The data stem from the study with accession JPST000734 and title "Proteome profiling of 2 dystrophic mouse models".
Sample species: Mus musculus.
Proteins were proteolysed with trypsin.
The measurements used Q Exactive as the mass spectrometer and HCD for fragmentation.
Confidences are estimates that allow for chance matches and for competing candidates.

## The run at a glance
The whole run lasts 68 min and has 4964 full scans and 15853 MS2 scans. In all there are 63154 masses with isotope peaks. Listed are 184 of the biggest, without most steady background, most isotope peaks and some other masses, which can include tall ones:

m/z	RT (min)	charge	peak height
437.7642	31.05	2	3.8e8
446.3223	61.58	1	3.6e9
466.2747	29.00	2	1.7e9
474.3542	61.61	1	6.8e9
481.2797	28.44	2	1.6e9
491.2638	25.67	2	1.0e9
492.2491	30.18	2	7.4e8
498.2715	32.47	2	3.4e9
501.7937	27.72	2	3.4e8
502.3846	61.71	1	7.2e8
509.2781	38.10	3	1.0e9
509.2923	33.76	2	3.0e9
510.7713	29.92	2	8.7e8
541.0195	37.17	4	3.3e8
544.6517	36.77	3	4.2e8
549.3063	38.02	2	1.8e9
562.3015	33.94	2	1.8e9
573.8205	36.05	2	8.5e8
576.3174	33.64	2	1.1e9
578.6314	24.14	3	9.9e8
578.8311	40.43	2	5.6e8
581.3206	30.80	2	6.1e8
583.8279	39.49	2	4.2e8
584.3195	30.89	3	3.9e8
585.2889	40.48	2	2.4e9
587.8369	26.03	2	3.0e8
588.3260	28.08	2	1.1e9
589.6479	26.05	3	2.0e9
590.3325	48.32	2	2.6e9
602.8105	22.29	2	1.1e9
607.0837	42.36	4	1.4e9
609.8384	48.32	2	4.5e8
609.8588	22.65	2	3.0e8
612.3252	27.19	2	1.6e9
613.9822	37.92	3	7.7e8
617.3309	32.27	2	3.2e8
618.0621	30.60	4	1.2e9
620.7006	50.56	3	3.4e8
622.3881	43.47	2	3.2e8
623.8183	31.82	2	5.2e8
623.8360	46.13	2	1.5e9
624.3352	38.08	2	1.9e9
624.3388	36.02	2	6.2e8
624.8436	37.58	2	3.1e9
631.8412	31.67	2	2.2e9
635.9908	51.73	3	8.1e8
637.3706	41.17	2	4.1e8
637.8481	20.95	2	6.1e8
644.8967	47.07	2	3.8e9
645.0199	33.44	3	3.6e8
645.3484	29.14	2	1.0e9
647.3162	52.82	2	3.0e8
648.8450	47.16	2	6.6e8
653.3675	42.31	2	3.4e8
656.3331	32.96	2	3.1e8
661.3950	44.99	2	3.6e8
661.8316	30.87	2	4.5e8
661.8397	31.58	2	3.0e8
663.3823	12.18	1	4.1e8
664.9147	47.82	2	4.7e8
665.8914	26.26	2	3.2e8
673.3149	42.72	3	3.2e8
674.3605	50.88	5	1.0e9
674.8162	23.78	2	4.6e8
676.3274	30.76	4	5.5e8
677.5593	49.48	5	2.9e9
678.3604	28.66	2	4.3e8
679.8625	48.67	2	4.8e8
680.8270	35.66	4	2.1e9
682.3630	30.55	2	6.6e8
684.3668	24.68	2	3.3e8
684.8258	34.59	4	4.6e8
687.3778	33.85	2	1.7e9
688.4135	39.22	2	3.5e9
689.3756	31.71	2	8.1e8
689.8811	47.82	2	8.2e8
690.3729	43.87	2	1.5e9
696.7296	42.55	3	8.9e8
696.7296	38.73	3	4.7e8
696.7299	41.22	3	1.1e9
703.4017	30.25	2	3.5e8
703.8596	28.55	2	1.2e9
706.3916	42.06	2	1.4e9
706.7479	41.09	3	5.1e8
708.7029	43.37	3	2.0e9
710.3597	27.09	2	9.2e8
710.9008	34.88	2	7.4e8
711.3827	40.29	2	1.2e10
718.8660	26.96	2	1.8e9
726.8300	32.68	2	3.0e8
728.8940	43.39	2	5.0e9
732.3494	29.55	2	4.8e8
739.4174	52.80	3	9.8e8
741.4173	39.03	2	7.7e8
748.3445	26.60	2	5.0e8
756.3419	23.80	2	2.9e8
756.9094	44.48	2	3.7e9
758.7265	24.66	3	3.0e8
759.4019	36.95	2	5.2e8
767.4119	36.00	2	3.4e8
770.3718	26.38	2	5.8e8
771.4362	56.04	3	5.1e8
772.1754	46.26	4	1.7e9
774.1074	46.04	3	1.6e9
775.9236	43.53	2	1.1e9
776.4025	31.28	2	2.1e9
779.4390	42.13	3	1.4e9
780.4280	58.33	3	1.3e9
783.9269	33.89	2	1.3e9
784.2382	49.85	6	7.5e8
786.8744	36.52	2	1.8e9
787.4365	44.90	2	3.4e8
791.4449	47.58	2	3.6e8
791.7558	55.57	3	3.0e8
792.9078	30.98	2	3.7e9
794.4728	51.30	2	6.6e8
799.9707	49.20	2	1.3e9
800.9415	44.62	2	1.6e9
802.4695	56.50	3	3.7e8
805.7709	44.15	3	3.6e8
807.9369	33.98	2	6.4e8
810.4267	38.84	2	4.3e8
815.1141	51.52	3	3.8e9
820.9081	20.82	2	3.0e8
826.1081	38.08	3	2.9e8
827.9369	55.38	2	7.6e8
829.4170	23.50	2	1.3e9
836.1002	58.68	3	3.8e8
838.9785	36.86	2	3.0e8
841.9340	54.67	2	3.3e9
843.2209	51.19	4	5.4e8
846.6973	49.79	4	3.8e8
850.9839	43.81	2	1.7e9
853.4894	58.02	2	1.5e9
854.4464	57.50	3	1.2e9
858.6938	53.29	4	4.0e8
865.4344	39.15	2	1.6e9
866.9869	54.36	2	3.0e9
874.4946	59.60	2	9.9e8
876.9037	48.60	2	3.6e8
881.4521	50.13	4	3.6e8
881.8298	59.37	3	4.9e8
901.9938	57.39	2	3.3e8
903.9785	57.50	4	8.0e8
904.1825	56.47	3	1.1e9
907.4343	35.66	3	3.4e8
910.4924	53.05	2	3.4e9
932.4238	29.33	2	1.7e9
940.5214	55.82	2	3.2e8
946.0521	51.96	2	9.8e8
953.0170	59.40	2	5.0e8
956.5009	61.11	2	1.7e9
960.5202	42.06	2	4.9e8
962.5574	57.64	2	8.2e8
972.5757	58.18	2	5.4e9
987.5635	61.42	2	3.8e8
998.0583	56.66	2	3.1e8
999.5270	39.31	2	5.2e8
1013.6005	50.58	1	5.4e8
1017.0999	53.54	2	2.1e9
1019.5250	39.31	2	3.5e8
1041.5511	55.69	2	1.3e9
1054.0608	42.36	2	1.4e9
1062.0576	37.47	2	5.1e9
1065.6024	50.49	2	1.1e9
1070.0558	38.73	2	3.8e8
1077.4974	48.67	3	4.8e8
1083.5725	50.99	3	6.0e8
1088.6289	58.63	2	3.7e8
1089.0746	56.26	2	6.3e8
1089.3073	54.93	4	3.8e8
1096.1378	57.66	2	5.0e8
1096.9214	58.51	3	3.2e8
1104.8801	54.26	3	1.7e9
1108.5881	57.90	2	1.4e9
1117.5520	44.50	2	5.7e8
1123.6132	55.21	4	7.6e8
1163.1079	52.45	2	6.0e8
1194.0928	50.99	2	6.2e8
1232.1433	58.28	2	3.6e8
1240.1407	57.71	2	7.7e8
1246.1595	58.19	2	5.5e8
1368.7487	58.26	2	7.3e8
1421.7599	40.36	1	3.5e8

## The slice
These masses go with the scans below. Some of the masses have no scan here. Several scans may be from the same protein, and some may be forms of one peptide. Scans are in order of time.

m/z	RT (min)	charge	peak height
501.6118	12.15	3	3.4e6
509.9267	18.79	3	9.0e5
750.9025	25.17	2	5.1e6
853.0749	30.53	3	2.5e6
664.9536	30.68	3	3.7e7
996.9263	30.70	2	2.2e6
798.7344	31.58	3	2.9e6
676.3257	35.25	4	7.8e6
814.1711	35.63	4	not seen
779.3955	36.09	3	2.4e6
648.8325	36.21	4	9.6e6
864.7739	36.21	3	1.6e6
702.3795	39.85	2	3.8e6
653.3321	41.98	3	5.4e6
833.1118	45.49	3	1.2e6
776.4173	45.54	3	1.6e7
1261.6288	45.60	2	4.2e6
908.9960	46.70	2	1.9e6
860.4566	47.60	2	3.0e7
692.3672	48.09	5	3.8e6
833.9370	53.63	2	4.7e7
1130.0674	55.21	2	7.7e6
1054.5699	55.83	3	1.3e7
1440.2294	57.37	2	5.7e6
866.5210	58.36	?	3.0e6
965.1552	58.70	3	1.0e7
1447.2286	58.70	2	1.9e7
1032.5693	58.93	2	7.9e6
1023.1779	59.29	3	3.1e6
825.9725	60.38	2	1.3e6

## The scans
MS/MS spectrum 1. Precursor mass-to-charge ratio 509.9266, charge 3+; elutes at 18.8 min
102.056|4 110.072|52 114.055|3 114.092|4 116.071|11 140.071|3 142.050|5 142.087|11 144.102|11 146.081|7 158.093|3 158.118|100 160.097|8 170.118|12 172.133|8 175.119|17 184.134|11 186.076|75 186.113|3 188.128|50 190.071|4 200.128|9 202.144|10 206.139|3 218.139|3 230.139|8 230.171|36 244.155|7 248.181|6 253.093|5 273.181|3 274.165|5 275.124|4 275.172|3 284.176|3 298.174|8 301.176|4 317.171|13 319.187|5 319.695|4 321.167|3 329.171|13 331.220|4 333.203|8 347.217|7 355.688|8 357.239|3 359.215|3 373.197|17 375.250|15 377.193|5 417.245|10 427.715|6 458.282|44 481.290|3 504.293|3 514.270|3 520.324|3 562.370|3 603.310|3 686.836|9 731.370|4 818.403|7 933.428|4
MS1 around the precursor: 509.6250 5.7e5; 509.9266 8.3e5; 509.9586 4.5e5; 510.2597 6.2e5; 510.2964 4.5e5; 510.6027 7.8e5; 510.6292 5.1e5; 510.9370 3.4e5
Call: [TMT6plex]-K[Succinyl]HDSGAADLER
Match probability: 90%
Protein: Huntingtin-interacting protein K (Hypk, Q9CR41)
Annotated peaks:
175.12 y_1 +R
417.25 y_3 +LE
603.31 y_5 +AD
731.37 y_7 +GA
818.40 y_8 +S
933.43 y_9 +D
458.28 b_1 +[TMT6plex]-K[Succinyl]
298.17 b_2++ +H
355.69 b_3++ +D
427.72 b_5++ +SG
158.09 y_1-NH3
102.06 immonium E
110.07 immonium H
230.17 whole tag

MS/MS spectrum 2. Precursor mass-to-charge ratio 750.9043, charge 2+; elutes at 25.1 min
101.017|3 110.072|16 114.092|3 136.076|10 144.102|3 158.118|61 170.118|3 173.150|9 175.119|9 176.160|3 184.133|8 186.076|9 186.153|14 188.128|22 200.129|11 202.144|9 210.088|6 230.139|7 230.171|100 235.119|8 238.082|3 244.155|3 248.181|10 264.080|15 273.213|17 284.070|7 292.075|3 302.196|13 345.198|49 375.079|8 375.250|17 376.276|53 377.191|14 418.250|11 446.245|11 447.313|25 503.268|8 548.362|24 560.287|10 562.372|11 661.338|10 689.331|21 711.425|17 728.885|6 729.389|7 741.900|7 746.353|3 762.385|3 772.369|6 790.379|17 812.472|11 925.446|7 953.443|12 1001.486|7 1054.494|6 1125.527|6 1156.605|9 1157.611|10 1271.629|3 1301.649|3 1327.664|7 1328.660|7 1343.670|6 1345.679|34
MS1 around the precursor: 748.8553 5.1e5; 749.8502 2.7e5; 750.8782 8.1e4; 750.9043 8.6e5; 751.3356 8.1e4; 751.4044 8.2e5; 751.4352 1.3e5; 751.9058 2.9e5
Call: [TMT6plex]-DTGGETYTAK[TMT6plex]
Match probability: 99%
Protein: Collagen alpha-5(VI) chain (Col6a5, A6H584)
Annotated peaks:
376.28 y_1 +K[TMT6plex]
447.31 y_2 +A
548.36 y_3 +T
711.43 y_4 +Y
812.47 y_5 +T
1156.61 y_9
345.20 b_1 +[TMT6plex]-D
446.25 b_2 +T
503.27 b_3 +G
560.29 b_4 +G
689.33 b_5 +E
790.38 b_6 +T
953.44 b_7 +Y
1054.49 b_8 +T
1125.53 b_9 +A
772.37 b_6-H2O
418.25 a_2
661.34 a_5
762.39 a_6
925.45 a_7
741.90 p-H2O++
136.08 immonium Y
230.17 whole tag
1157.61 y_9 iso1

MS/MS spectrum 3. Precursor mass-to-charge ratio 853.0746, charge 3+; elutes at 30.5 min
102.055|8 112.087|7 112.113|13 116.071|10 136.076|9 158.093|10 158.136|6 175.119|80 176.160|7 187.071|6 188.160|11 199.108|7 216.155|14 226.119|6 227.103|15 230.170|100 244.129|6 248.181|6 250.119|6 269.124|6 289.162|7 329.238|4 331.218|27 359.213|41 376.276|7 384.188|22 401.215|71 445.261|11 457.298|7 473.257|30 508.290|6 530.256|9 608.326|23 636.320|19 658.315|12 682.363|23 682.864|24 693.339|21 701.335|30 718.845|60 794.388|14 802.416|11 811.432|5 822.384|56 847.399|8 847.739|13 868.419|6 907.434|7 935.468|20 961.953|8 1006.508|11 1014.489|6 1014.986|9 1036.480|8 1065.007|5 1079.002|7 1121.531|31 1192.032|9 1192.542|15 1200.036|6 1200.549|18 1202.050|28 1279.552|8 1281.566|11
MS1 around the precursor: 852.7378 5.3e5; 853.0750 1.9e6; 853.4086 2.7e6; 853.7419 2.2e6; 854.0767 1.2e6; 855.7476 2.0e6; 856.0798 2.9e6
Call: [TMT6plex]-ENYGELADC[Carbamidomethyl]C[Carbamidomethyl]TK[TMT6plex]QEPER
Match probability: 99%
Protein: Albumin (Alb, P07724)
Annotated peaks:
175.12 y_1 +R
401.22 y_3 +PE
530.26 y_4 +E
658.32 y_5 +Q
508.29 y_6++ +K[TMT6plex]
718.85 y_9++ +C[Carbamidomethyl]C[Carbamidomethyl]T
868.42 y_12++ +LAD
359.21 b_1 +[TMT6plex]-E
473.26 b_2 +N
636.32 b_3 +Y
693.34 b_4 +G
822.38 b_5 +E
935.47 b_6 +L
1006.51 b_7 +A
1121.53 b_8 +D
1281.57 b_9 +C[Carbamidomethyl]
1014.49 b_13++
1079.00 b_14++ +E
158.09 y_1-NH3
384.19 y_3-NH3
331.22 a_1
445.26 a_2
608.33 a_3
794.39 a_5
847.40 p-NH3+++
187.07 internal GE
199.11 internal EP-CO
227.10 internal EP
102.06 immonium E
112.09 immonium R-NH3
136.08 immonium Y
230.17 whole tag
847.74 p-NH3+++ iso1
1014.99 b_13++ iso1

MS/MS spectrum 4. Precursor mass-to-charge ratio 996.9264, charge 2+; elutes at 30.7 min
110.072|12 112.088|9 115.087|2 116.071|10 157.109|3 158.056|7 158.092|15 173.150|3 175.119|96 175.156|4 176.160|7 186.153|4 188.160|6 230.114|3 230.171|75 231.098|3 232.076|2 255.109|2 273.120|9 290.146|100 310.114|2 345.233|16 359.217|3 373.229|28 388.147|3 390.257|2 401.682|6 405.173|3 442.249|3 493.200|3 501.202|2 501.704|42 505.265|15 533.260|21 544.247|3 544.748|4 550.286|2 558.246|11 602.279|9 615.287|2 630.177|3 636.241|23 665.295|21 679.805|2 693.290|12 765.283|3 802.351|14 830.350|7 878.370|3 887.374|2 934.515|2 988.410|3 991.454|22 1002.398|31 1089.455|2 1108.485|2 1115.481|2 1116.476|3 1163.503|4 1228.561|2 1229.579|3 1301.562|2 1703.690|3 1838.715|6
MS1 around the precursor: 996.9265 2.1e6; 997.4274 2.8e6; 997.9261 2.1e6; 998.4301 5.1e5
Call: [TMT6plex]-E[Methyl]C[Carbamidomethyl]C[Carbamidomethyl]HGDLLEC[Carbamidomethyl]ADDR
Match probability: 90%
Protein: Albumin (Alb, P07724)
Annotated peaks:
175.12 y_1 +R
290.15 y_2 +D
405.17 y_3 +D
636.24 y_5 +C[Carbamidomethyl]A
765.28 y_6 +E
878.37 y_7 +L
991.45 y_8 +L
1163.50 y_10 +GD
373.23 b_1 +[TMT6plex]-E[Methyl]
533.26 b_2 +C[Carbamidomethyl]
693.29 b_3 +C[Carbamidomethyl]
830.35 b_4 +H
887.37 b_5 +G
1002.40 b_6 +D
1115.48 b_7 +L
558.25 b_7++
1228.56 b_8 +L
1703.69 b_12
157.11 y_1-H2O
158.09 y_1-NH3
273.12 y_2-NH3
388.15 y_3-NH3
1089.46 y_9-NH3
345.23 a_1
505.27 a_2
665.30 a_3
802.35 a_4
988.41 p-NH3++
232.08 internal C[Carbamidomethyl]A
310.11 internal HGD
110.07 immonium H
112.09 immonium R-NH3
230.17 whole tag
1116.48 b_7 iso1

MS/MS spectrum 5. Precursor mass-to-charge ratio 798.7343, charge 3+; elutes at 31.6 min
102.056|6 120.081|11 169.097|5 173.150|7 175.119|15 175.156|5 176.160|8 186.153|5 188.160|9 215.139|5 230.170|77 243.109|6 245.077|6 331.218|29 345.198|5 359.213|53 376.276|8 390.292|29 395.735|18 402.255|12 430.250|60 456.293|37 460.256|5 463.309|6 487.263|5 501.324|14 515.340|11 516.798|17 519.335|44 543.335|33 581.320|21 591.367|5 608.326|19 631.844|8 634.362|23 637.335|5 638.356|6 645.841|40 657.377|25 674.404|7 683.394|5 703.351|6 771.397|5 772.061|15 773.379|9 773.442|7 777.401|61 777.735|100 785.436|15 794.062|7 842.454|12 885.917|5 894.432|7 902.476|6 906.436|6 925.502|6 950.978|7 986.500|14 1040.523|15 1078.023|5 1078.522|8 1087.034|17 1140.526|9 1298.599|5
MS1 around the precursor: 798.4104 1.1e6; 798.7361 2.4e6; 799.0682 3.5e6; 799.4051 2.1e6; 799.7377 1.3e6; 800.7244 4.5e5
Call: [TMT6plex]-EAINQGM[Oxidation]DEELERDE[Methyl]K[TMT6plex]
Match probability: 90%
Protein: Pyruvate dehydrogenase E1 component subunit beta, mitochondrial (Pdhb, Q9D051)
Annotated peaks:
376.28 y_1 +K[TMT6plex]
519.34 y_2 +E[Methyl]
634.36 y_3 +D
395.74 y_4++ +R
460.26 y_5++ +E
516.80 y_6++ +L
581.32 y_7++ +E
645.84 y_8++ +E
703.35 y_9++ +D
359.21 b_1 +[TMT6plex]-E
430.25 b_2 +A
543.34 b_3 +I
657.38 b_4 +N
785.44 b_5 +Q
842.45 b_6 +G
501.32 y_2-H2O
773.44 y_4-NH3
902.48 y_5-NH3
1040.52 b_8-CH4SO
1298.60 b_10-CH4SO
331.22 a_1
402.26 a_2
515.34 a_3
777.40 p-CH4SO+++
243.11 internal NQ
245.08 internal DE
102.06 immonium E
230.17 whole tag
777.74 p-CH4SO+++ iso1

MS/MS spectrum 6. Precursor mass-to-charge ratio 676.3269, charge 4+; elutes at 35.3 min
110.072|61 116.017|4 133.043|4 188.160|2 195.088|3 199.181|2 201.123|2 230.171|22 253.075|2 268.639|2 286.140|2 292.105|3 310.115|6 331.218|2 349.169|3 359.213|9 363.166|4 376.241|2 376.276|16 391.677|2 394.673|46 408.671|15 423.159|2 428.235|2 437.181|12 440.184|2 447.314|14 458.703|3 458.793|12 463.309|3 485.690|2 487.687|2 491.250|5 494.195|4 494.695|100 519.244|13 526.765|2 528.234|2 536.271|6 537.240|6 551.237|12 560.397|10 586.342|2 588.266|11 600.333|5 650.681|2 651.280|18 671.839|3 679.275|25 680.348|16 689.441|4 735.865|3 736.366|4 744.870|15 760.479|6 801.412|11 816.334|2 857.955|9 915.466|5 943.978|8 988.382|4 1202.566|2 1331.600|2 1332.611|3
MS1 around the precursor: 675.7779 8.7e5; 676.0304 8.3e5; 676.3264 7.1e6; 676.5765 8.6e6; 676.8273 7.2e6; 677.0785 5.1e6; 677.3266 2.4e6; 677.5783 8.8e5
Call: [TMT6plex]-EC[Carbamidomethyl]C[Carbamidomethyl]HGDLLEC[Carbamidomethyl]AD[Dehydrated]DRAELAK[TMT6plex]
Match probability: 45%
Other candidates: [TMT6plex]-EC[Carbamidomethyl]C[Carbamidomethyl]HGDLLEC[Carbamidomethyl]ADD[Dehydrated]RAELAK[TMT6plex] [45%]
Protein: Albumin (Alb, P07724)
Annotated peaks (best match):
376.28 y_1 +K[TMT6plex]
447.31 y_2 +A
560.40 y_3 +L
689.44 y_4 +E
760.48 y_5 +A
458.79 y_6++ +R
600.33 y_9++ +AD[Dehydrated]D
680.35 y_10++ +C[Carbamidomethyl]
744.87 y_11++ +E
801.41 y_12++ +L
857.96 y_13++ +L
915.47 y_14++ +D
943.98 y_15++ +G
359.21 b_1 +[TMT6plex]-E
519.24 b_2 +C[Carbamidomethyl]
679.28 b_3 +C[Carbamidomethyl]
816.33 b_4 +H
408.67 b_4++
437.18 b_5++ +G
988.38 b_6 +D
494.70 b_6++
551.24 b_7++ +L
671.84 y_10-NH3++
735.87 y_11-H2O++
485.69 b_6-H2O++
331.22 a_1
491.25 a_2
651.28 a_3
195.09 internal HG
286.14 internal GDL
310.12 internal HGD
110.07 immonium H
133.04 immonium C(cam)
230.17 whole tag
736.37 y_11-H2O++ iso1

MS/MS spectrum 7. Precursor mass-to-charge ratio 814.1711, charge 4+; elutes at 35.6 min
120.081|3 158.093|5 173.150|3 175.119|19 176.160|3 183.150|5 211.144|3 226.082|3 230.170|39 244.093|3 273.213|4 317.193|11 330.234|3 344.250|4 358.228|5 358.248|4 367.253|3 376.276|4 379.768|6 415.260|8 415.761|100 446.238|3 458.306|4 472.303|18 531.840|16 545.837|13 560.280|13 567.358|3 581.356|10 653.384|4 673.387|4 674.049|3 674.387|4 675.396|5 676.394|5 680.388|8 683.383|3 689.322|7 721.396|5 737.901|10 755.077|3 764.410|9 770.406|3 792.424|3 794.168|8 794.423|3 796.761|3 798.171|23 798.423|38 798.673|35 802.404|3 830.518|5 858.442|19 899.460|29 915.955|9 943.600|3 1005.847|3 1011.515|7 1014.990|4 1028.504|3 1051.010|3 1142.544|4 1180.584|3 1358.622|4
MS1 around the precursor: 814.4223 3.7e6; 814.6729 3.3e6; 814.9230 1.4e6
Call: [TMT6plex]-QK[TMT6plex]DIFAM[Oxidation]DDK[TMT6plex]SENEPIENEAAR
Match probability: 99%
Protein: Succinate--CoA ligase [GDP-forming] subunit beta, mitochondrial (Suclg2, Q9Z2I8)
Annotated peaks:
175.12 y_1 +R
317.19 y_3 +AA
446.24 y_4 +E
560.28 y_5 +N
689.32 y_6 +E
802.40 y_7 +I
899.46 y_8 +P
1028.50 y_9 +E
1142.54 y_10 +N
1358.62 y_12 +SE
858.44 y_13++ +K[TMT6plex]
915.96 y_14++ +D
358.23 b_1 +[TMT6plex]-Q
358.25 b_2++ +K[TMT6plex]
830.52 b_3 +D
415.76 b_3++
943.60 b_4 +I
472.30 b_4++
545.84 b_5++ +F
581.36 b_6++ +A
158.09 y_1-NH3
330.23 a_1
798.17 p-CH4SO++++
183.15 internal PI-CO
211.14 internal PI
226.08 internal EN-H2O
244.09 internal EN
120.08 immonium F
230.17 whole tag
798.42 p-CH4SO++++ iso1
798.67 p-CH4SO++++ iso2

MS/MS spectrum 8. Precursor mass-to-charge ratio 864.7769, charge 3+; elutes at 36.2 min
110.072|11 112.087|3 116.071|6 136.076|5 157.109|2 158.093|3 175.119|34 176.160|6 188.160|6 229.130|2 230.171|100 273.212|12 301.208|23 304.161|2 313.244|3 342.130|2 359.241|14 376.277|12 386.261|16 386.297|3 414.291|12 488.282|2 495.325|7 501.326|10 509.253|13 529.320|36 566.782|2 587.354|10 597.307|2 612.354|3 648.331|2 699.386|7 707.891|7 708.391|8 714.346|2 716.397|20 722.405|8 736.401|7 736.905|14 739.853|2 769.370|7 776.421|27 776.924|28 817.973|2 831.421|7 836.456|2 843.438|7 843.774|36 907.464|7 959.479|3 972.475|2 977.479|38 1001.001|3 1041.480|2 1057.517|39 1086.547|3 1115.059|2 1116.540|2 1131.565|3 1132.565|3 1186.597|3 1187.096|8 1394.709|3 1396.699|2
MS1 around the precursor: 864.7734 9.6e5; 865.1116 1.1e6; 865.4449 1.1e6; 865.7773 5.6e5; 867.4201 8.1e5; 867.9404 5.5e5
Call: [TMT6plex]-ALDM[Oxidation]SYDHK[TMT6plex]PEDEVELAR
Match probability: 99%
Protein: Protein phosphatase 1G (Ppm1g, Q61074)
Annotated peaks:
175.12 y_1 +R
359.24 y_3 +LA
488.28 y_4 +E
587.35 y_5 +V
716.40 y_6 +E
831.42 y_7 +D
1057.52 y_9 +PE
707.89 y_10++ +K[TMT6plex]
776.42 y_11++ +H
301.21 b_1 +[TMT6plex]-A
414.29 b_2 +L
529.32 b_3 +D
1041.48 b_7
157.11 y_1-H2O
158.09 y_1-NH3
229.13 y_2-NH3
612.35 b_4-CH4SO
699.39 b_5-CH4SO
977.48 b_7-CH4SO
273.21 a_1
386.30 a_2
501.33 a_3
843.44 p-CH4SO+++
342.13 internal PED
495.33 internal HK[TMT6plex]
110.07 immonium H
112.09 immonium R-NH3
136.08 immonium Y
230.17 whole tag
708.39 y_10++ iso1
776.92 y_11++ iso1

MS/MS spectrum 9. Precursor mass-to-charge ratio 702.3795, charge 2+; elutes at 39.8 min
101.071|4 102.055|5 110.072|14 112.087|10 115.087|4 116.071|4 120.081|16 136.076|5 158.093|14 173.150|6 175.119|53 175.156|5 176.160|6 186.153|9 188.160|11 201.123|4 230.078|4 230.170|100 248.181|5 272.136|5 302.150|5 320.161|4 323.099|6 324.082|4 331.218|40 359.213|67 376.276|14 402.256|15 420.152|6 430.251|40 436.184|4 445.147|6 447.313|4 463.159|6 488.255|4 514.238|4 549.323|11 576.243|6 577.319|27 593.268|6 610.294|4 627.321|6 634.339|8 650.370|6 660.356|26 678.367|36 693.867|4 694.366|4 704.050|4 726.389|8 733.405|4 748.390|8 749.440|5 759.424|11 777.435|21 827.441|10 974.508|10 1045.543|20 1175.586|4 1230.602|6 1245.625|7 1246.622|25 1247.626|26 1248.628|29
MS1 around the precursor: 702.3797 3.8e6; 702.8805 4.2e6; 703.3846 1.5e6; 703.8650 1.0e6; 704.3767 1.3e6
Call: [TMT6plex]-EAFTVID[Dehydrated]QNR
Match probability: 85%
Protein: Myosin regulatory light chain 11 (Myl11, P97457)
Annotated peaks:
175.12 y_1 +R
514.24 y_4 +D[Dehydrated]QN
627.32 y_5 +I
726.39 y_6 +V
827.44 y_7 +T
974.51 y_8 +F
1045.54 y_9 +A
359.21 b_1 +[TMT6plex]-E
430.25 b_2 +A
577.32 b_3 +F
678.37 b_4 +T
777.44 b_5 +V
158.09 y_1-NH3
272.14 y_2-NH3
610.29 y_5-NH3
660.36 b_4-H2O
759.42 b_5-H2O
331.22 a_1
402.26 a_2
549.32 a_3
650.37 a_4
749.44 a_5
693.87 p-NH3++
201.12 internal TV
302.15 internal AFT-H2O
320.16 internal AFT
101.07 immonium Q
102.06 immonium E
112.09 immonium R-NH3
120.08 immonium F
230.17 whole tag
694.37 p-NH3++ iso1

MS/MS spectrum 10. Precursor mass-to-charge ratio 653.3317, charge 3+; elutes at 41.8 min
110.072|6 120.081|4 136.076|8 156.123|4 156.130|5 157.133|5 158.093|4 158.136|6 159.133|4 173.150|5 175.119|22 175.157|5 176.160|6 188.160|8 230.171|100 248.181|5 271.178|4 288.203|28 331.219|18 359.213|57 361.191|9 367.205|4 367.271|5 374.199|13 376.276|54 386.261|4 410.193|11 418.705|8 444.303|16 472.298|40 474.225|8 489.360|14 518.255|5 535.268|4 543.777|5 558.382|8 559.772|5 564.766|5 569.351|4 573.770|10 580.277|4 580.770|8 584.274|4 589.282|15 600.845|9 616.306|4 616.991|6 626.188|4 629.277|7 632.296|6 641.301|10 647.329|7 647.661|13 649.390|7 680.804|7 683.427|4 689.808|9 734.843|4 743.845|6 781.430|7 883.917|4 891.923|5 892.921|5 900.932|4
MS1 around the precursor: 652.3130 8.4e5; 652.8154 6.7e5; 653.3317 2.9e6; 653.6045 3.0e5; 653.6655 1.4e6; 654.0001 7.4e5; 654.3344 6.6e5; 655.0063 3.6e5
Call: unassigned

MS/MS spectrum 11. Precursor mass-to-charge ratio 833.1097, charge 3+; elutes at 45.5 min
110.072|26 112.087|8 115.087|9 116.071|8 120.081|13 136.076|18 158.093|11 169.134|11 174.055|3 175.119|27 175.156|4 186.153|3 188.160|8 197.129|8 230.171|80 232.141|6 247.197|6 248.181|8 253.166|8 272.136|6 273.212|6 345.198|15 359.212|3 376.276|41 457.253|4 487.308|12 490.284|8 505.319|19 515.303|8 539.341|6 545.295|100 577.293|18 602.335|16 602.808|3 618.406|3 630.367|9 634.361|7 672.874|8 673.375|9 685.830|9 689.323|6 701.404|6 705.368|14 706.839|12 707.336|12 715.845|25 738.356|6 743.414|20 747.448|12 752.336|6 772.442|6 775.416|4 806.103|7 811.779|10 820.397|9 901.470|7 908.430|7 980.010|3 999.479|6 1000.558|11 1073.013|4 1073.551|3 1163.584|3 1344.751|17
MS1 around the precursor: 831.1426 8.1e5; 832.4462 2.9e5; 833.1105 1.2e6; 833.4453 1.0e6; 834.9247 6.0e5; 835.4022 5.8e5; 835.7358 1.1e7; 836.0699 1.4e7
Call: [TMT6plex]-DGIIDK[TMT6plex]EDLRDTFAAM[Oxidation]GR
Match probability: 90%
Protein: Myosin regulatory light chain 11 (Myl11, P97457)
Annotated peaks:
175.12 y_1 +R
232.14 y_2 +G
577.29 y_10++
345.20 b_1 +[TMT6plex]-D
515.30 b_3 +GI
743.41 b_5 +ID
1344.75 b_8 +K[TMT6plex]ED
672.87 b_8++
158.09 y_1-NH3
457.25 y_5-CH4SO
705.37 y_7-CH4SO
752.34 y_7-NH3
820.40 y_8-CH4SO
545.30 y_10-CH4SO++
487.31 a_3
811.78 p-CH4SO+++
602.34 internal DK[TMT6plex]E
112.09 immonium R-NH3
120.08 immonium F
230.17 whole tag
673.38 b_8++ iso1

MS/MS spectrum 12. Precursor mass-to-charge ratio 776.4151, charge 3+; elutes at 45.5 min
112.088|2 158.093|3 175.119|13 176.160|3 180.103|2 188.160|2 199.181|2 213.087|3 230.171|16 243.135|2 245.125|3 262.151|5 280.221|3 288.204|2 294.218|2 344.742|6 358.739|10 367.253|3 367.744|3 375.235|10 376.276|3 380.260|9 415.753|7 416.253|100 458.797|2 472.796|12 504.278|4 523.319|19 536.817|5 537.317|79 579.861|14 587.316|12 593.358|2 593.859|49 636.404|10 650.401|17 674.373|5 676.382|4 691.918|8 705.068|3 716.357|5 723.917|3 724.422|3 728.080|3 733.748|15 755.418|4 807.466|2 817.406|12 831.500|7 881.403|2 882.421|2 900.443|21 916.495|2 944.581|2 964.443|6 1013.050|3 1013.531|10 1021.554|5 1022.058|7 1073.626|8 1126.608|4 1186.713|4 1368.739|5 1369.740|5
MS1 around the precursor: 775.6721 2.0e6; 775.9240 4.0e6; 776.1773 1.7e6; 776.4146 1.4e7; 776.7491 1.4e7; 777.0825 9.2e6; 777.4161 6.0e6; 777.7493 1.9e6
Call: [TMT6plex]-K[TMT6plex]EDLELIM[Oxidation]TEM[Oxidation]EISR
Match probability: 99%
Protein: Huntingtin-interacting protein K (Hypk, Q9CR41)
Annotated peaks:
175.12 y_1 +R
262.15 y_2 +S
375.24 y_3 +I
504.28 y_4 +E
881.40 y_7 +TEM[Oxidation]
294.22 b_1++ +[TMT6plex]-K[TMT6plex]
358.74 b_2++ +E
831.50 b_3 +D
416.25 b_3++
944.58 b_4 +L
472.80 b_4++
1073.63 b_5 +E
537.32 b_5++
1186.71 b_6 +L
593.86 b_6++
650.40 b_7++ +I
723.92 b_8++ +M[Oxidation]
158.09 y_1-NH3
245.13 y_2-NH3
587.32 y_5-CH4SO
716.36 y_6-CH4SO
817.41 y_7-CH4SO
964.44 y_8-CH4SO
243.14 internal LE
112.09 immonium R-NH3
230.17 whole tag
724.42 b_8++ iso1

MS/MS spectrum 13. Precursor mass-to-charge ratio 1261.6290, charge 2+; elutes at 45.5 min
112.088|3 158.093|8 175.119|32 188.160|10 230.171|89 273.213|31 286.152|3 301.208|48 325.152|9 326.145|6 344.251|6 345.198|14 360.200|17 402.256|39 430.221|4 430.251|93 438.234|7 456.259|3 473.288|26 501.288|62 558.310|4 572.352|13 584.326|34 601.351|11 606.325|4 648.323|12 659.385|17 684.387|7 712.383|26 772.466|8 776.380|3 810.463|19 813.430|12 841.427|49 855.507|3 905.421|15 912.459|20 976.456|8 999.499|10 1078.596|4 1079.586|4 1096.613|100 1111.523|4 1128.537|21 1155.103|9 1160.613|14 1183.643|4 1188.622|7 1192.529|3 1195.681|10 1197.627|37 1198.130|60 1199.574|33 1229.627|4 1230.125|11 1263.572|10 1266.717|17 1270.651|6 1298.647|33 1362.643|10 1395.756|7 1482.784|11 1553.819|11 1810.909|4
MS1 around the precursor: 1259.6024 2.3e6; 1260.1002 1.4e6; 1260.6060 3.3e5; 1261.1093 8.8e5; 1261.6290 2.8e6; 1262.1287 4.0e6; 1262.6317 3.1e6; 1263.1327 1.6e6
Call: [TMT6plex]-AEAM[Oxidation]QEASEAVPSGM[Oxidation]LSVLGQR
Match probability: 99%
Protein: Malonyl-CoA-acyl carrier protein transacylase, mitochondrial (Mcat, Q8R3F5)
Annotated peaks:
175.12 y_1 +R
360.20 y_3 +GQ
473.29 y_4 +L
572.35 y_5 +V
659.39 y_6 +S
772.47 y_7 +L
1160.61 y_11
1111.52 y_21++
301.21 b_1 +[TMT6plex]-A
430.25 b_2 +E
501.29 b_3 +A
648.32 b_4 +M[Oxidation]
776.38 b_5 +Q
905.42 b_6 +E
976.46 b_7 +A
1192.53 b_9 +SE
1263.57 b_10 +A
1362.64 b_11 +V
158.09 y_1-NH3
286.15 y_2-NH3
456.26 y_4-NH3
855.51 y_8-CH4SO
1096.61 y_11-CH4SO
1195.68 y_12-CH4SO
1266.72 y_13-CH4SO
1395.76 y_14-CH4SO
1482.78 y_15-CH4SO
584.33 b_4-CH4SO
712.38 b_5-CH4SO
841.43 b_6-CH4SO
912.46 b_7-CH4SO
999.50 b_8-CH4SO
1128.54 b_9-CH4SO
1199.57 b_10-CH4SO
1298.65 b_11-CH4SO
273.21 a_1
402.26 a_2
1229.63 p-CH4SO++
112.09 immonium R-NH3
230.17 whole tag

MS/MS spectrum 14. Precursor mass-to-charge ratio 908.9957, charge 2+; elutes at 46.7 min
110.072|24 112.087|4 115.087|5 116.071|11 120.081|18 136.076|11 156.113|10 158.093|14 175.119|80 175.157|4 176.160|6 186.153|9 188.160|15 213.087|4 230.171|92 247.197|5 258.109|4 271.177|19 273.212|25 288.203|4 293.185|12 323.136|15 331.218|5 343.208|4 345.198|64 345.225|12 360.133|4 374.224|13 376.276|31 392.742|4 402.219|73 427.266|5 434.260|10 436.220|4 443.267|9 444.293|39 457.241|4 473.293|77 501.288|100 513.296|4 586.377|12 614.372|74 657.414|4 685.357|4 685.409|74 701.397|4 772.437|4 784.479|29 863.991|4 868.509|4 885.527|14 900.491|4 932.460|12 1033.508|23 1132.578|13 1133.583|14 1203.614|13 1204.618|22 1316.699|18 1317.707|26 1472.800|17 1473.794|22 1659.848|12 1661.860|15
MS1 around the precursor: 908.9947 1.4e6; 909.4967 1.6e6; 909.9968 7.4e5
Call: [TMT6plex]-DGVLAVTC[Carbamidomethyl]AQEGVIR
Match probability: 99%
Protein: Acyl-coenzyme A thioesterase 8 (Acot8, P58137)
Annotated peaks:
175.12 y_1 +R
288.20 y_2 +I
444.29 y_4 +GV
701.40 y_6 +QE
772.44 y_7 +A
932.46 y_8 +C[Carbamidomethyl]
1033.51 y_9 +T
1132.58 y_10 +V
1203.61 y_11 +A
1316.70 y_12 +L
1472.80 y_14 +GV
345.20 b_1 +[TMT6plex]-D
402.22 b_2 +G
501.29 b_3 +V
614.37 b_4 +L
685.41 b_5 +A
784.48 b_6 +V
885.53 b_7 +T
158.09 y_1-NH3
271.18 y_2-NH3
427.27 y_4-NH3
374.22 a_2
473.29 a_3
586.38 a_4
657.41 a_5
258.11 internal QE
360.13 internal C[Carbamidomethyl]AQ
112.09 immonium R-NH3
230.17 whole tag
1133.58 y_10 iso1
1317.71 y_12 iso1
1473.79 y_14 iso1

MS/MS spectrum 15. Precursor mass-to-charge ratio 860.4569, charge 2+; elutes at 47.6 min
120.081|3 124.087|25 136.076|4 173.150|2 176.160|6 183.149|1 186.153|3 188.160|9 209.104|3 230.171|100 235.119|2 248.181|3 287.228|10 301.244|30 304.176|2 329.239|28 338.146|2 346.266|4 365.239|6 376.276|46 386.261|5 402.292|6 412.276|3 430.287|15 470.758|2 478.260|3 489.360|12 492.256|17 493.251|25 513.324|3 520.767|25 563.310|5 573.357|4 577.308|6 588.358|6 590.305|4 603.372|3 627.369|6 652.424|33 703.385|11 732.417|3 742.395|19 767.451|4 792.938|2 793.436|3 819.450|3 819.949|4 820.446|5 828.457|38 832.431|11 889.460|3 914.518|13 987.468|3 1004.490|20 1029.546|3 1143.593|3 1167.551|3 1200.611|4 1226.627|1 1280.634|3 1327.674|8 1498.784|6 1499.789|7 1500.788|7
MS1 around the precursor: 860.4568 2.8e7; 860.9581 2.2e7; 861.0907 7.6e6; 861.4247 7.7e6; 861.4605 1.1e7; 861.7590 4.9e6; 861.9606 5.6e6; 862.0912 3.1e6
Call: [TMT6plex]-VTM[Oxidation]NDFDYLK[TMT6plex]
Match probability: 99%
Protein: RAC-beta serine/threonine-protein kinase (Akt2, Q60823)
Annotated peaks:
376.28 y_1 +K[TMT6plex]
489.36 y_2 +L
652.42 y_3 +Y
767.45 y_4 +D
914.52 y_5 +F
1029.55 y_6 +D
1143.59 y_7 +N
329.24 b_1 +[TMT6plex]-V
430.29 b_2 +T
1226.63 y_8-CH4SO
1327.67 y_9-CH4SO
412.28 b_2-H2O
513.32 b_3-CH4SO
627.37 b_4-CH4SO
742.40 b_5-CH4SO
889.46 b_6-CH4SO
1004.49 b_7-CH4SO
1167.55 b_8-CH4SO
1280.63 b_9-CH4SO
301.24 a_1
402.29 a_2
828.46 p-CH4SO++
120.08 immonium F
136.08 immonium Y
230.17 whole tag

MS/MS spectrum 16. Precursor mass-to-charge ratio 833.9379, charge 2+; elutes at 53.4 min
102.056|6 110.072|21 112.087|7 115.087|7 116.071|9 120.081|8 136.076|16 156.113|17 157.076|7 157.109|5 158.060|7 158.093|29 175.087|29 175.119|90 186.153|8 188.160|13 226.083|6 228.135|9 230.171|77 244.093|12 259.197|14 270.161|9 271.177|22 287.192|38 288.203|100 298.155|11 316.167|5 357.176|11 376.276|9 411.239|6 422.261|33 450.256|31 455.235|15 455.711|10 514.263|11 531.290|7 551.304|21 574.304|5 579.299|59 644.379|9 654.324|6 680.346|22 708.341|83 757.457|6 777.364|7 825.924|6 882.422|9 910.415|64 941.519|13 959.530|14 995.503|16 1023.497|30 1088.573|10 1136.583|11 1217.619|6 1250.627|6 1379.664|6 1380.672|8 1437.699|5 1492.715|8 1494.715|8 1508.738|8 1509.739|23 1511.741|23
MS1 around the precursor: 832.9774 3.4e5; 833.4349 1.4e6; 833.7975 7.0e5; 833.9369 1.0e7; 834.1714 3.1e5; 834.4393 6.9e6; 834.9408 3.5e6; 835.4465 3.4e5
Call: [TMT6plex]-GYEEW[Oxidation]LLNEIR
Match probability: 90%
Protein: Alpha-actinin-2 (Actn2, Q9JI91) (or a close relative)
Annotated peaks:
175.12 y_1 +R
288.20 y_2 +I
531.29 y_4 +NE
644.38 y_5 +L
757.46 y_6 +L
959.53 y_7 +W[Oxidation]
1088.57 y_8 +E
1217.62 y_9 +E
1380.67 y_10 +Y
287.19 b_1 +[TMT6plex]-G
450.26 b_2 +Y
579.30 b_3 +E
708.34 b_4 +E
910.42 b_5 +W[Oxidation]
1023.50 b_6 +L
1136.58 b_7 +L
1250.63 b_8 +N
1379.66 b_9 +E
157.11 y_1-H2O
158.09 y_1-NH3
271.18 y_2-NH3
514.26 y_4-NH3
941.52 y_7-H2O
259.20 a_1
422.26 a_2
551.30 a_3
680.35 a_4
882.42 a_5
995.50 a_6
226.08 internal NE-H2O
228.14 internal LN
244.09 internal NE
316.17 internal W[Oxidation]L
357.18 internal LNE
102.06 immonium E
112.09 immonium R-NH3
136.08 immonium Y
230.17 whole tag

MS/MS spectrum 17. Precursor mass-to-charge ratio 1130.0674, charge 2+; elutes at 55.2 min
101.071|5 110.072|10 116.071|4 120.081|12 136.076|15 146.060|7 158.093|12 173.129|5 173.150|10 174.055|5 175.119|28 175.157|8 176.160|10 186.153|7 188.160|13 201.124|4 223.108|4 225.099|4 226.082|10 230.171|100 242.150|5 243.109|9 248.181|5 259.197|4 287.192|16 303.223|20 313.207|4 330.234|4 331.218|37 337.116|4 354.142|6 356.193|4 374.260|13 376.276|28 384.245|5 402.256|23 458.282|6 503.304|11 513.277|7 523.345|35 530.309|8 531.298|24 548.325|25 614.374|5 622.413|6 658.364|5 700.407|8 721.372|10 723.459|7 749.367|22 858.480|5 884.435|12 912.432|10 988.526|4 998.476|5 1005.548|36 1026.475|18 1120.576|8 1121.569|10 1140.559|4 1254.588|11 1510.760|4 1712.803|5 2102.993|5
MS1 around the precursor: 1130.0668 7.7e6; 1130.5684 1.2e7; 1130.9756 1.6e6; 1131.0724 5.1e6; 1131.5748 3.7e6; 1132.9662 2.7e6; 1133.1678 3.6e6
Call: [TMT6plex]-TAEW[Dioxidation]YNIDFSLQNQLR
Match probability: 90%
Protein: Protein flightless-1 homolog (Flii, Q9JJ28)
Annotated peaks:
175.12 y_1 +R
530.31 y_4 +NQL
658.36 y_5 +Q
858.48 y_7 +SL
1005.55 y_8 +F
1120.58 y_9 +D
1510.76 y_12 +YNI
331.22 b_1 +[TMT6plex]-T
402.26 b_2 +A
531.30 b_3 +E
749.37 b_4 +W[Dioxidation]
912.43 b_5 +Y
1026.48 b_6 +N
1254.59 b_8 +ID
158.09 y_1-NH3
988.53 y_8-NH3
384.25 b_2-H2O
1712.80 b_12-NH3
303.22 a_1
374.26 a_2
503.30 a_3
721.37 a_4
884.44 a_5
998.48 a_6
173.13 internal SL-CO
201.12 internal SL
242.15 internal LQ
243.11 internal QN
356.19 internal LQN
101.07 immonium Q
120.08 immonium F
136.08 immonium Y
230.17 whole tag

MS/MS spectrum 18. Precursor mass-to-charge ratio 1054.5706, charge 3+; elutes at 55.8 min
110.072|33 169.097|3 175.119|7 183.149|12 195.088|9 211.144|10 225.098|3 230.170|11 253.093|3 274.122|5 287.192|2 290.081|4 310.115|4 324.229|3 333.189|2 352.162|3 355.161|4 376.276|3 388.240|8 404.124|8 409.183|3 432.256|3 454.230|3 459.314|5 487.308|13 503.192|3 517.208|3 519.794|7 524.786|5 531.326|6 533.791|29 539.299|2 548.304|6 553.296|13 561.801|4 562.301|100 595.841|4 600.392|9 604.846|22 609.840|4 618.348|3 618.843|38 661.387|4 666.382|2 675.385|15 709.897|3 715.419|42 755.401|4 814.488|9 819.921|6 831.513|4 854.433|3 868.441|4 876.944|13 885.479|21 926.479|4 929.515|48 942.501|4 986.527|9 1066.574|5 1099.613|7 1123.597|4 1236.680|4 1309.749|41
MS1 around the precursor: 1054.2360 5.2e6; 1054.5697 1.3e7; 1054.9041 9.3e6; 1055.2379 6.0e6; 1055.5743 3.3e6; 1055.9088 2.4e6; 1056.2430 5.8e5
Call: [TMT6plex]-GTVIDVDHGIIC[Carbamidomethyl]ENVPIITPAGEVVASR at M+1
Match probability: 99%
Protein: ATP-binding cassette sub-family D member 2 (Abcd2, Q61285)
Annotated peaks:
175.12 y_1 +R
333.19 y_3 +AS
432.26 y_4 +V
531.33 y_5 +V
885.48 y_9
986.53 y_10 +T
1099.61 y_11 +I
1309.75 y_13 +PI
287.19 b_1 +[TMT6plex]-G
388.24 b_2 +T
487.31 b_3 +V
600.39 b_4 +I
715.42 b_5 +D
814.49 b_6 +V
929.52 b_7 +D
1066.57 b_8 +H
533.79 b_8++
1123.60 b_9 +G
562.30 b_9++
1236.68 b_10 +I
618.84 b_10++
675.39 b_11++ +I
755.40 b_12++ +C[Carbamidomethyl]
819.92 b_13++ +E
876.94 b_14++ +N
926.48 b_15++ +V
524.79 b_8-H2O++
553.30 b_9-H2O++
609.84 b_10-H2O++
666.38 b_11-H2O++
459.31 a_3
169.10 internal PA
183.15 internal PI-CO
195.09 internal HG
211.14 internal PI
225.10 internal DH-CO
253.09 internal DH
274.12 internal IC[Carbamidomethyl]
290.08 internal C[Carbamidomethyl]E
310.12 internal DHG
324.23 internal PII
352.16 internal VDH
355.16 internal PAGE
404.12 internal C[Carbamidomethyl]EN
409.18 internal VDHG
454.23 internal PAGEV
503.19 internal C[Carbamidomethyl]ENV
517.21 internal IC[Carbamidomethyl]EN
110.07 immonium H
230.17 whole tag

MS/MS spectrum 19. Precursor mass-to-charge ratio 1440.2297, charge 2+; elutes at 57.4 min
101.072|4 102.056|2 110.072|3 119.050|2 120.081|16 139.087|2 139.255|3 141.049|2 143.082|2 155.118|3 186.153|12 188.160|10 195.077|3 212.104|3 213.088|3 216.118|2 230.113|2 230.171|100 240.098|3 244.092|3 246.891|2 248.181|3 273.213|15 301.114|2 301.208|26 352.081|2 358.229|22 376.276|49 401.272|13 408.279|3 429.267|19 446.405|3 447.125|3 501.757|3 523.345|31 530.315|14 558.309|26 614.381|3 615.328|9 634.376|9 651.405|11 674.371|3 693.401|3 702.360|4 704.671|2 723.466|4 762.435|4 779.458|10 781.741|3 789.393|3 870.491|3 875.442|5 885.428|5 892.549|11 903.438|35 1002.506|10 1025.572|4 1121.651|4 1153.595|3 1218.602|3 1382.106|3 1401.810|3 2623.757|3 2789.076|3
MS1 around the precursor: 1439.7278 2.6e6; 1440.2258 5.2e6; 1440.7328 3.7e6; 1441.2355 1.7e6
Call: [TMT6plex]-AGAEGSSNVFSMFDQTQIQEFK[TMT6plex]
Match probability: 85%
Protein: Myosin regulatory light chain 11 (Myl11, P97457)
Annotated peaks:
376.28 y_1 +K[TMT6plex]
523.35 y_2 +F
301.21 b_1 +[TMT6plex]-A
358.23 b_2 +G
429.27 b_3 +A
558.31 b_4 +E
615.33 b_5 +G
702.36 b_6 +S
789.39 b_7 +S
903.44 b_8 +N
1002.51 b_9 +V
634.38 y_3-H2O
762.44 y_4-H2O
885.43 b_8-H2O
1218.60 b_11-H2O
273.21 a_1
401.27 a_3
530.32 a_4
674.37 a_6
875.44 a_8
212.10 internal QT-H2O
230.11 internal QT
244.09 internal DQ
101.07 immonium Q
102.06 immonium E
120.08 immonium F
230.17 whole tag

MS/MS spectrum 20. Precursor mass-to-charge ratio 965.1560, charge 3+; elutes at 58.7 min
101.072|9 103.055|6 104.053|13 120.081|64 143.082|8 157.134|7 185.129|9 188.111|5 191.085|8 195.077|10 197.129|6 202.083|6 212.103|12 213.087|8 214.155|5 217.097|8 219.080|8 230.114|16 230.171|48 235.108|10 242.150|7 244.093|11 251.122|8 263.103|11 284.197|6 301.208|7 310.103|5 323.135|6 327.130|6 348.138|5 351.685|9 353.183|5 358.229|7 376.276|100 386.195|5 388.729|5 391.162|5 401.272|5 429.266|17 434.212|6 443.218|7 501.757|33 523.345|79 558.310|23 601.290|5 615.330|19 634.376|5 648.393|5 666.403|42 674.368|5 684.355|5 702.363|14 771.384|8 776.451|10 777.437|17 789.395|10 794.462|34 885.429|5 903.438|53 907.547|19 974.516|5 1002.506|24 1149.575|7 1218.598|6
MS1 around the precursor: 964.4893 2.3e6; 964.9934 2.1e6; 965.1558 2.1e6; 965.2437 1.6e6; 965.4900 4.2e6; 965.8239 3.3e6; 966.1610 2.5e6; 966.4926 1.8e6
Against scan 19, the neutral mass is about 14.00 Da heavier. The peaks in common include scan 19's b_4, b_5, b_6, b_7, b_8, b_9, y_1 and y_2.
Call: [TMT6plex]-AGAEGSSNVFSMFDQTQIQE[Methyl]FK[TMT6plex]
Match probability: 90%
Protein: Myosin regulatory light chain 11 (Myl11, P97457)
Annotated peaks:
376.28 y_1 +K[TMT6plex]
523.35 y_2 +F
666.40 y_3 +E[Methyl]
794.46 y_4 +Q
907.55 y_5 +I
301.21 b_1 +[TMT6plex]-A
358.23 b_2 +G
429.27 b_3 +A
558.31 b_4 +E
615.33 b_5 +G
702.36 b_6 +S
789.40 b_7 +S
903.44 b_8 +N
1002.51 b_9 +V
1149.58 b_10 +F
648.39 y_3-H2O
776.45 y_4-H2O
777.44 y_4-NH3
388.73 y_4-H2O++
684.36 b_6-H2O
771.38 b_7-H2O
885.43 b_8-H2O
1218.60 b_11-H2O
401.27 a_3
674.37 a_6
974.52 a_9
191.09 internal SM-CO
202.08 internal SN
212.10 internal QT-H2O
214.16 internal QI-CO
217.10 internal FS-H2O
219.08 internal SM
230.11 internal QT
235.11 internal FS
242.15 internal QI
244.09 internal DQ
263.10 internal FD
391.16 internal FDQ
101.07 immonium Q
104.05 immonium M
120.08 immonium F
230.17 whole tag

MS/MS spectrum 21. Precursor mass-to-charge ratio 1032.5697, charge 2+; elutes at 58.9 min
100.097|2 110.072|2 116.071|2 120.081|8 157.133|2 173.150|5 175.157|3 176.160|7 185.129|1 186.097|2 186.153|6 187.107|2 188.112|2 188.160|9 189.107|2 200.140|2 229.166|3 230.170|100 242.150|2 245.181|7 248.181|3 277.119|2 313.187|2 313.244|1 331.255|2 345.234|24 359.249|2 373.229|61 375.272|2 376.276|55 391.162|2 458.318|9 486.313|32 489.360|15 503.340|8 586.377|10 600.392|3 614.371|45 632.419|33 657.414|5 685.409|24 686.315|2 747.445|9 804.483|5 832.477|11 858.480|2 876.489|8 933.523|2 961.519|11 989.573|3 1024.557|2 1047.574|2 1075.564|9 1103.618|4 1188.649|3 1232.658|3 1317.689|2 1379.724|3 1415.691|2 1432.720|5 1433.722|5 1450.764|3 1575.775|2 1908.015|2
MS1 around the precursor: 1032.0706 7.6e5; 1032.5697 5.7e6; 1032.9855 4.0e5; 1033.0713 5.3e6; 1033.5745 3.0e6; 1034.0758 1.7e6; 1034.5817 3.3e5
Call: [TMT6plex]-E[Methyl]LQAFENIEDE[Methyl]IK[TMT6plex]
Match probability: 90%
Protein: Calsequestrin-1 (Casq1, O09165)
Annotated peaks:
376.28 y_1 +K[TMT6plex]
489.36 y_2 +I
632.42 y_3 +E[Methyl]
747.45 y_4 +D
876.49 y_5 +E
989.57 y_6 +I
1103.62 y_7 +N
1232.66 y_8 +E
1379.72 y_9 +F
1450.76 y_10 +A
373.23 b_1 +[TMT6plex]-E[Methyl]
486.31 b_2 +L
614.37 b_3 +Q
685.41 b_4 +A
832.48 b_5 +F
961.52 b_6 +E
1075.56 b_7 +N
1188.65 b_8 +I
1317.69 b_9 +E
1432.72 b_10 +D
1575.78 b_11 +E[Methyl]
359.25 y_1-NH3
858.48 y_5-H2O
1415.69 b_10-NH3
345.23 a_1
458.32 a_2
586.38 a_3
657.41 a_4
804.48 a_5
933.52 a_6
1047.57 a_7
242.15 internal LQ
277.12 internal FE
313.19 internal LQA
391.16 internal FEN
120.08 immonium F
230.17 whole tag
1433.72 b_10 iso1

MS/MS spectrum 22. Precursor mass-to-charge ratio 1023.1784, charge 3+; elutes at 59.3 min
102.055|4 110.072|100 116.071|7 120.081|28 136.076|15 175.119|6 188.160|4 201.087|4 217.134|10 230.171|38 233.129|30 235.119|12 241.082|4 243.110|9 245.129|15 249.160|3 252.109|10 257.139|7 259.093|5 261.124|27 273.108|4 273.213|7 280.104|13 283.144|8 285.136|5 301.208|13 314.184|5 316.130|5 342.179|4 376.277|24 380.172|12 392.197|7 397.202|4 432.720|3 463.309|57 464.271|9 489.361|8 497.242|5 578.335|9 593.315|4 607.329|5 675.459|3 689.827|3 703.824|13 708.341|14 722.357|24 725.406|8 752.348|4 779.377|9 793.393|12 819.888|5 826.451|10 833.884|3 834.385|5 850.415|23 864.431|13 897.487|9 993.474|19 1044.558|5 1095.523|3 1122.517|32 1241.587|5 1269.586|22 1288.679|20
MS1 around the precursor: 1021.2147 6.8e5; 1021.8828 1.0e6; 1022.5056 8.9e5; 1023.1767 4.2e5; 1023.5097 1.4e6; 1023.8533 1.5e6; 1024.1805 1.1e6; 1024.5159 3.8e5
Call: [TMT6plex]-AYE[Methyl]DAAEEFHPYIPFFATFDSK[TMT6plex]
Match probability: 75%
Other candidates: [TMT6plex]-AYED[Methyl]AAEEFHPYIPFFATFDSK[TMT6plex] [10%]
Protein: Calsequestrin-1 (Casq1, O09165)
Annotated peaks (best match):
376.28 y_1 +K[TMT6plex]
463.31 y_2 +S
578.34 y_3 +D
725.41 y_4 +F
826.45 y_5 +T
897.49 y_6 +A
1044.56 y_7 +F
1288.68 y_9 +PF
301.21 b_1 +[TMT6plex]-A
464.27 b_2 +Y
607.33 b_3 +E[Methyl]
722.36 b_4 +D
793.39 b_5 +A
864.43 b_6 +A
993.47 b_7 +E
1122.52 b_8 +E
1269.59 b_9 +F
703.82 b_10++ +H
752.35 b_11++ +P
833.88 b_12++ +Y
273.21 a_1
1241.59 a_9
201.09 internal AE
217.13 internal PF-CO
233.13 internal PY-CO
235.12 internal HP
241.08 internal E[Methyl]D-H2O
245.13 internal PF
257.14 internal FH-CO
259.09 internal E[Methyl]D
261.12 internal PY
285.14 internal FH
392.20 internal PFF
102.06 immonium E
110.07 immonium H
120.08 immonium F
136.08 immonium Y
230.17 whole tag
834.39 b_12++ iso1

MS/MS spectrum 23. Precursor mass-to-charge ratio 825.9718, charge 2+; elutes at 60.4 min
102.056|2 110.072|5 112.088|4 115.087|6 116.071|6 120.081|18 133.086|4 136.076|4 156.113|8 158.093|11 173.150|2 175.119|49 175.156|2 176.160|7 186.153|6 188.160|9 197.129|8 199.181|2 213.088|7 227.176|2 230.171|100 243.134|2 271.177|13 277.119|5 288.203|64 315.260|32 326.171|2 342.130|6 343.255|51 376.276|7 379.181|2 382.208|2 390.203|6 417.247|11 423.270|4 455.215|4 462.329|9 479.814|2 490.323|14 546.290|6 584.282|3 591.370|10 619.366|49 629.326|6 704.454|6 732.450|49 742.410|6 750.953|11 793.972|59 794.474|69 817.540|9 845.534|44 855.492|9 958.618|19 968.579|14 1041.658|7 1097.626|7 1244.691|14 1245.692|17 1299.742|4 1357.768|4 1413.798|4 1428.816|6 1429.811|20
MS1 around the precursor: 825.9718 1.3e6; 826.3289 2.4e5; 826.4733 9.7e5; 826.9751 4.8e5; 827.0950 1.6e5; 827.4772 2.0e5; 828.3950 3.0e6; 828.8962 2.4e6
Call: [TMT6plex]-LFELILM[Oxidation]EEIR
Match probability: 99%
Protein: RAC-beta serine/threonine-protein kinase (Akt2, Q60823) (or a close relative)
Annotated peaks:
175.12 y_1 +R
288.20 y_2 +I
417.25 y_3 +E
546.29 y_4 +E
343.26 b_1 +[TMT6plex]-L
490.32 b_2 +F
619.37 b_3 +E
732.45 b_4 +L
845.53 b_5 +I
958.62 b_6 +L
158.09 y_1-NH3
271.18 y_2-NH3
629.33 y_5-CH4SO
742.41 y_6-CH4SO
855.49 y_7-CH4SO
968.58 y_8-CH4SO
1097.63 y_9-CH4SO
1244.69 y_10-CH4SO
1041.66 b_7-CH4SO
1299.74 b_9-CH4SO
315.26 a_1
462.33 a_2
591.37 a_3
704.45 a_4
817.54 a_5
793.97 p-CH4SO++
199.18 internal LI-CO
227.18 internal LI
243.13 internal EL
277.12 internal FE
390.20 internal FEL
102.06 immonium E
112.09 immonium R-NH3
120.08 immonium F
230.17 whole tag
794.47 p-CH4SO++ iso1
1245.69 y_10-CH4SO iso1

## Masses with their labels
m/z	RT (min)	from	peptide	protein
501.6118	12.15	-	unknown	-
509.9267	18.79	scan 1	[TMT6plex]-K[Succinyl]HDSGAADLER	Hypk
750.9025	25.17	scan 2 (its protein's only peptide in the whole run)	[TMT6plex]-DTGGETYTAK[TMT6plex]	Col6a5 (rests on one peptide)
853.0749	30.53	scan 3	[TMT6plex]-ENYGELADC[Carbamidomethyl]C[Carbamidomethyl]TK[TMT6plex]QEPER	Alb
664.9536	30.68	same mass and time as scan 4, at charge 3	[TMT6plex]-E[Methyl]C[Carbamidomethyl]C[Carbamidomethyl]HGDLLEC[Carbamidomethyl]ADDR	Alb
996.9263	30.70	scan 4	[TMT6plex]-E[Methyl]C[Carbamidomethyl]C[Carbamidomethyl]HGDLLEC[Carbamidomethyl]ADDR	Alb
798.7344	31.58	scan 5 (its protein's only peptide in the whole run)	[TMT6plex]-EAINQGM[Oxidation]DEELERDE[Methyl]K[TMT6plex]	Pdhb (rests on one peptide)
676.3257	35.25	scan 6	[TMT6plex]-EC[Carbamidomethyl]C[Carbamidomethyl]HGDLLEC[Carbamidomethyl]AD[Dehydrated]DRAELAK[TMT6plex] (site uncertain)	Alb
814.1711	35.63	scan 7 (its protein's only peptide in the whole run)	[TMT6plex]-QK[TMT6plex]DIFAM[Oxidation]DDK[TMT6plex]SENEPIENEAAR	Suclg2 (rests on one peptide)
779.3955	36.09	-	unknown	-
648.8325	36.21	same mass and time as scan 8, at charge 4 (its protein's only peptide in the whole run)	[TMT6plex]-ALDM[Oxidation]SYDHK[TMT6plex]PEDEVELAR	Ppm1g (rests on one peptide)
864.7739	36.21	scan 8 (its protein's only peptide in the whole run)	[TMT6plex]-ALDM[Oxidation]SYDHK[TMT6plex]PEDEVELAR	Ppm1g (rests on one peptide)
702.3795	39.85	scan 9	[TMT6plex]-EAFTVID[Dehydrated]QNR	Myl11
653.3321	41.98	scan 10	unknown	-
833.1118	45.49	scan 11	[TMT6plex]-DGIIDK[TMT6plex]EDLRDTFAAM[Oxidation]GR	Myl11
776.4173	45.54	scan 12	[TMT6plex]-K[TMT6plex]EDLELIM[Oxidation]TEM[Oxidation]EISR	Hypk
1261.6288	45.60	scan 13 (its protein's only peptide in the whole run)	[TMT6plex]-AEAM[Oxidation]QEASEAVPSGM[Oxidation]LSVLGQR	Mcat (rests on one peptide)
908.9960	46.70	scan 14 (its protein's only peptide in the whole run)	[TMT6plex]-DGVLAVTC[Carbamidomethyl]AQEGVIR	Acot8 (rests on one peptide)
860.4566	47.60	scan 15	[TMT6plex]-VTM[Oxidation]NDFDYLK[TMT6plex]	Akt2
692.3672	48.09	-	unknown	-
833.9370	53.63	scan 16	[TMT6plex]-GYEEW[Oxidation]LLNEIR	Actn2 (or a close relative)
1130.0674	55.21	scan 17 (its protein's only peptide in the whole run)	[TMT6plex]-TAEW[Dioxidation]YNIDFSLQNQLR	Flii (rests on one peptide)
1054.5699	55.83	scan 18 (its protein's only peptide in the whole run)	[TMT6plex]-GTVIDVDHGIIC[Carbamidomethyl]ENVPIITPAGEVVASR at M+1	Abcd2 (rests on one peptide)
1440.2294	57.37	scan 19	[TMT6plex]-AGAEGSSNVFSMFDQTQIQEFK[TMT6plex]	Myl11
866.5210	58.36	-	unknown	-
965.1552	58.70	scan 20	[TMT6plex]-AGAEGSSNVFSMFDQTQIQE[Methyl]FK[TMT6plex]	Myl11
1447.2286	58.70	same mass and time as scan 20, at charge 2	[TMT6plex]-AGAEGSSNVFSMFDQTQIQE[Methyl]FK[TMT6plex]	Myl11
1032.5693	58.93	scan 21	[TMT6plex]-E[Methyl]LQAFENIEDE[Methyl]IK[TMT6plex]	Casq1
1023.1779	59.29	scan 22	[TMT6plex]-AYE[Methyl]DAAEEFHPYIPFFATFDSK[TMT6plex] (site uncertain)	Casq1
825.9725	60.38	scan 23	[TMT6plex]-LFELILM[Oxidation]EEIR	Akt2 (or a close relative)

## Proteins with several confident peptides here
- Scans 1 and 12: 2 peptides of Huntingtin-interacting protein K (Hypk, Q9CR41). These scans cover residues 27-37 and 84-98 of its 121 residues.
- Scans 3, 4 and 6: 3 peptides of Albumin (Alb, P07724). These scans cover residues 106-122 and 268-286 of its 608 residues.
- Scans 9, 11, 19 and 20: 3 peptides of Myosin regulatory light chain 11 (Myl11, P97457). These scans cover residues 10-59 of its 169 residues.
- Scans 15 and 23: 2 peptides of RAC-beta serine/threonine-protein kinase (Akt2, Q60823). These scans cover residues 147-156 and 358-368 of its 481 residues. 1 of the peptides could also come from a close relative.
- Scans 21 and 22: 2 peptides of Calsequestrin-1 (Casq1, O09165). These scans cover residues 169-181 and 196-217 of its 405 residues.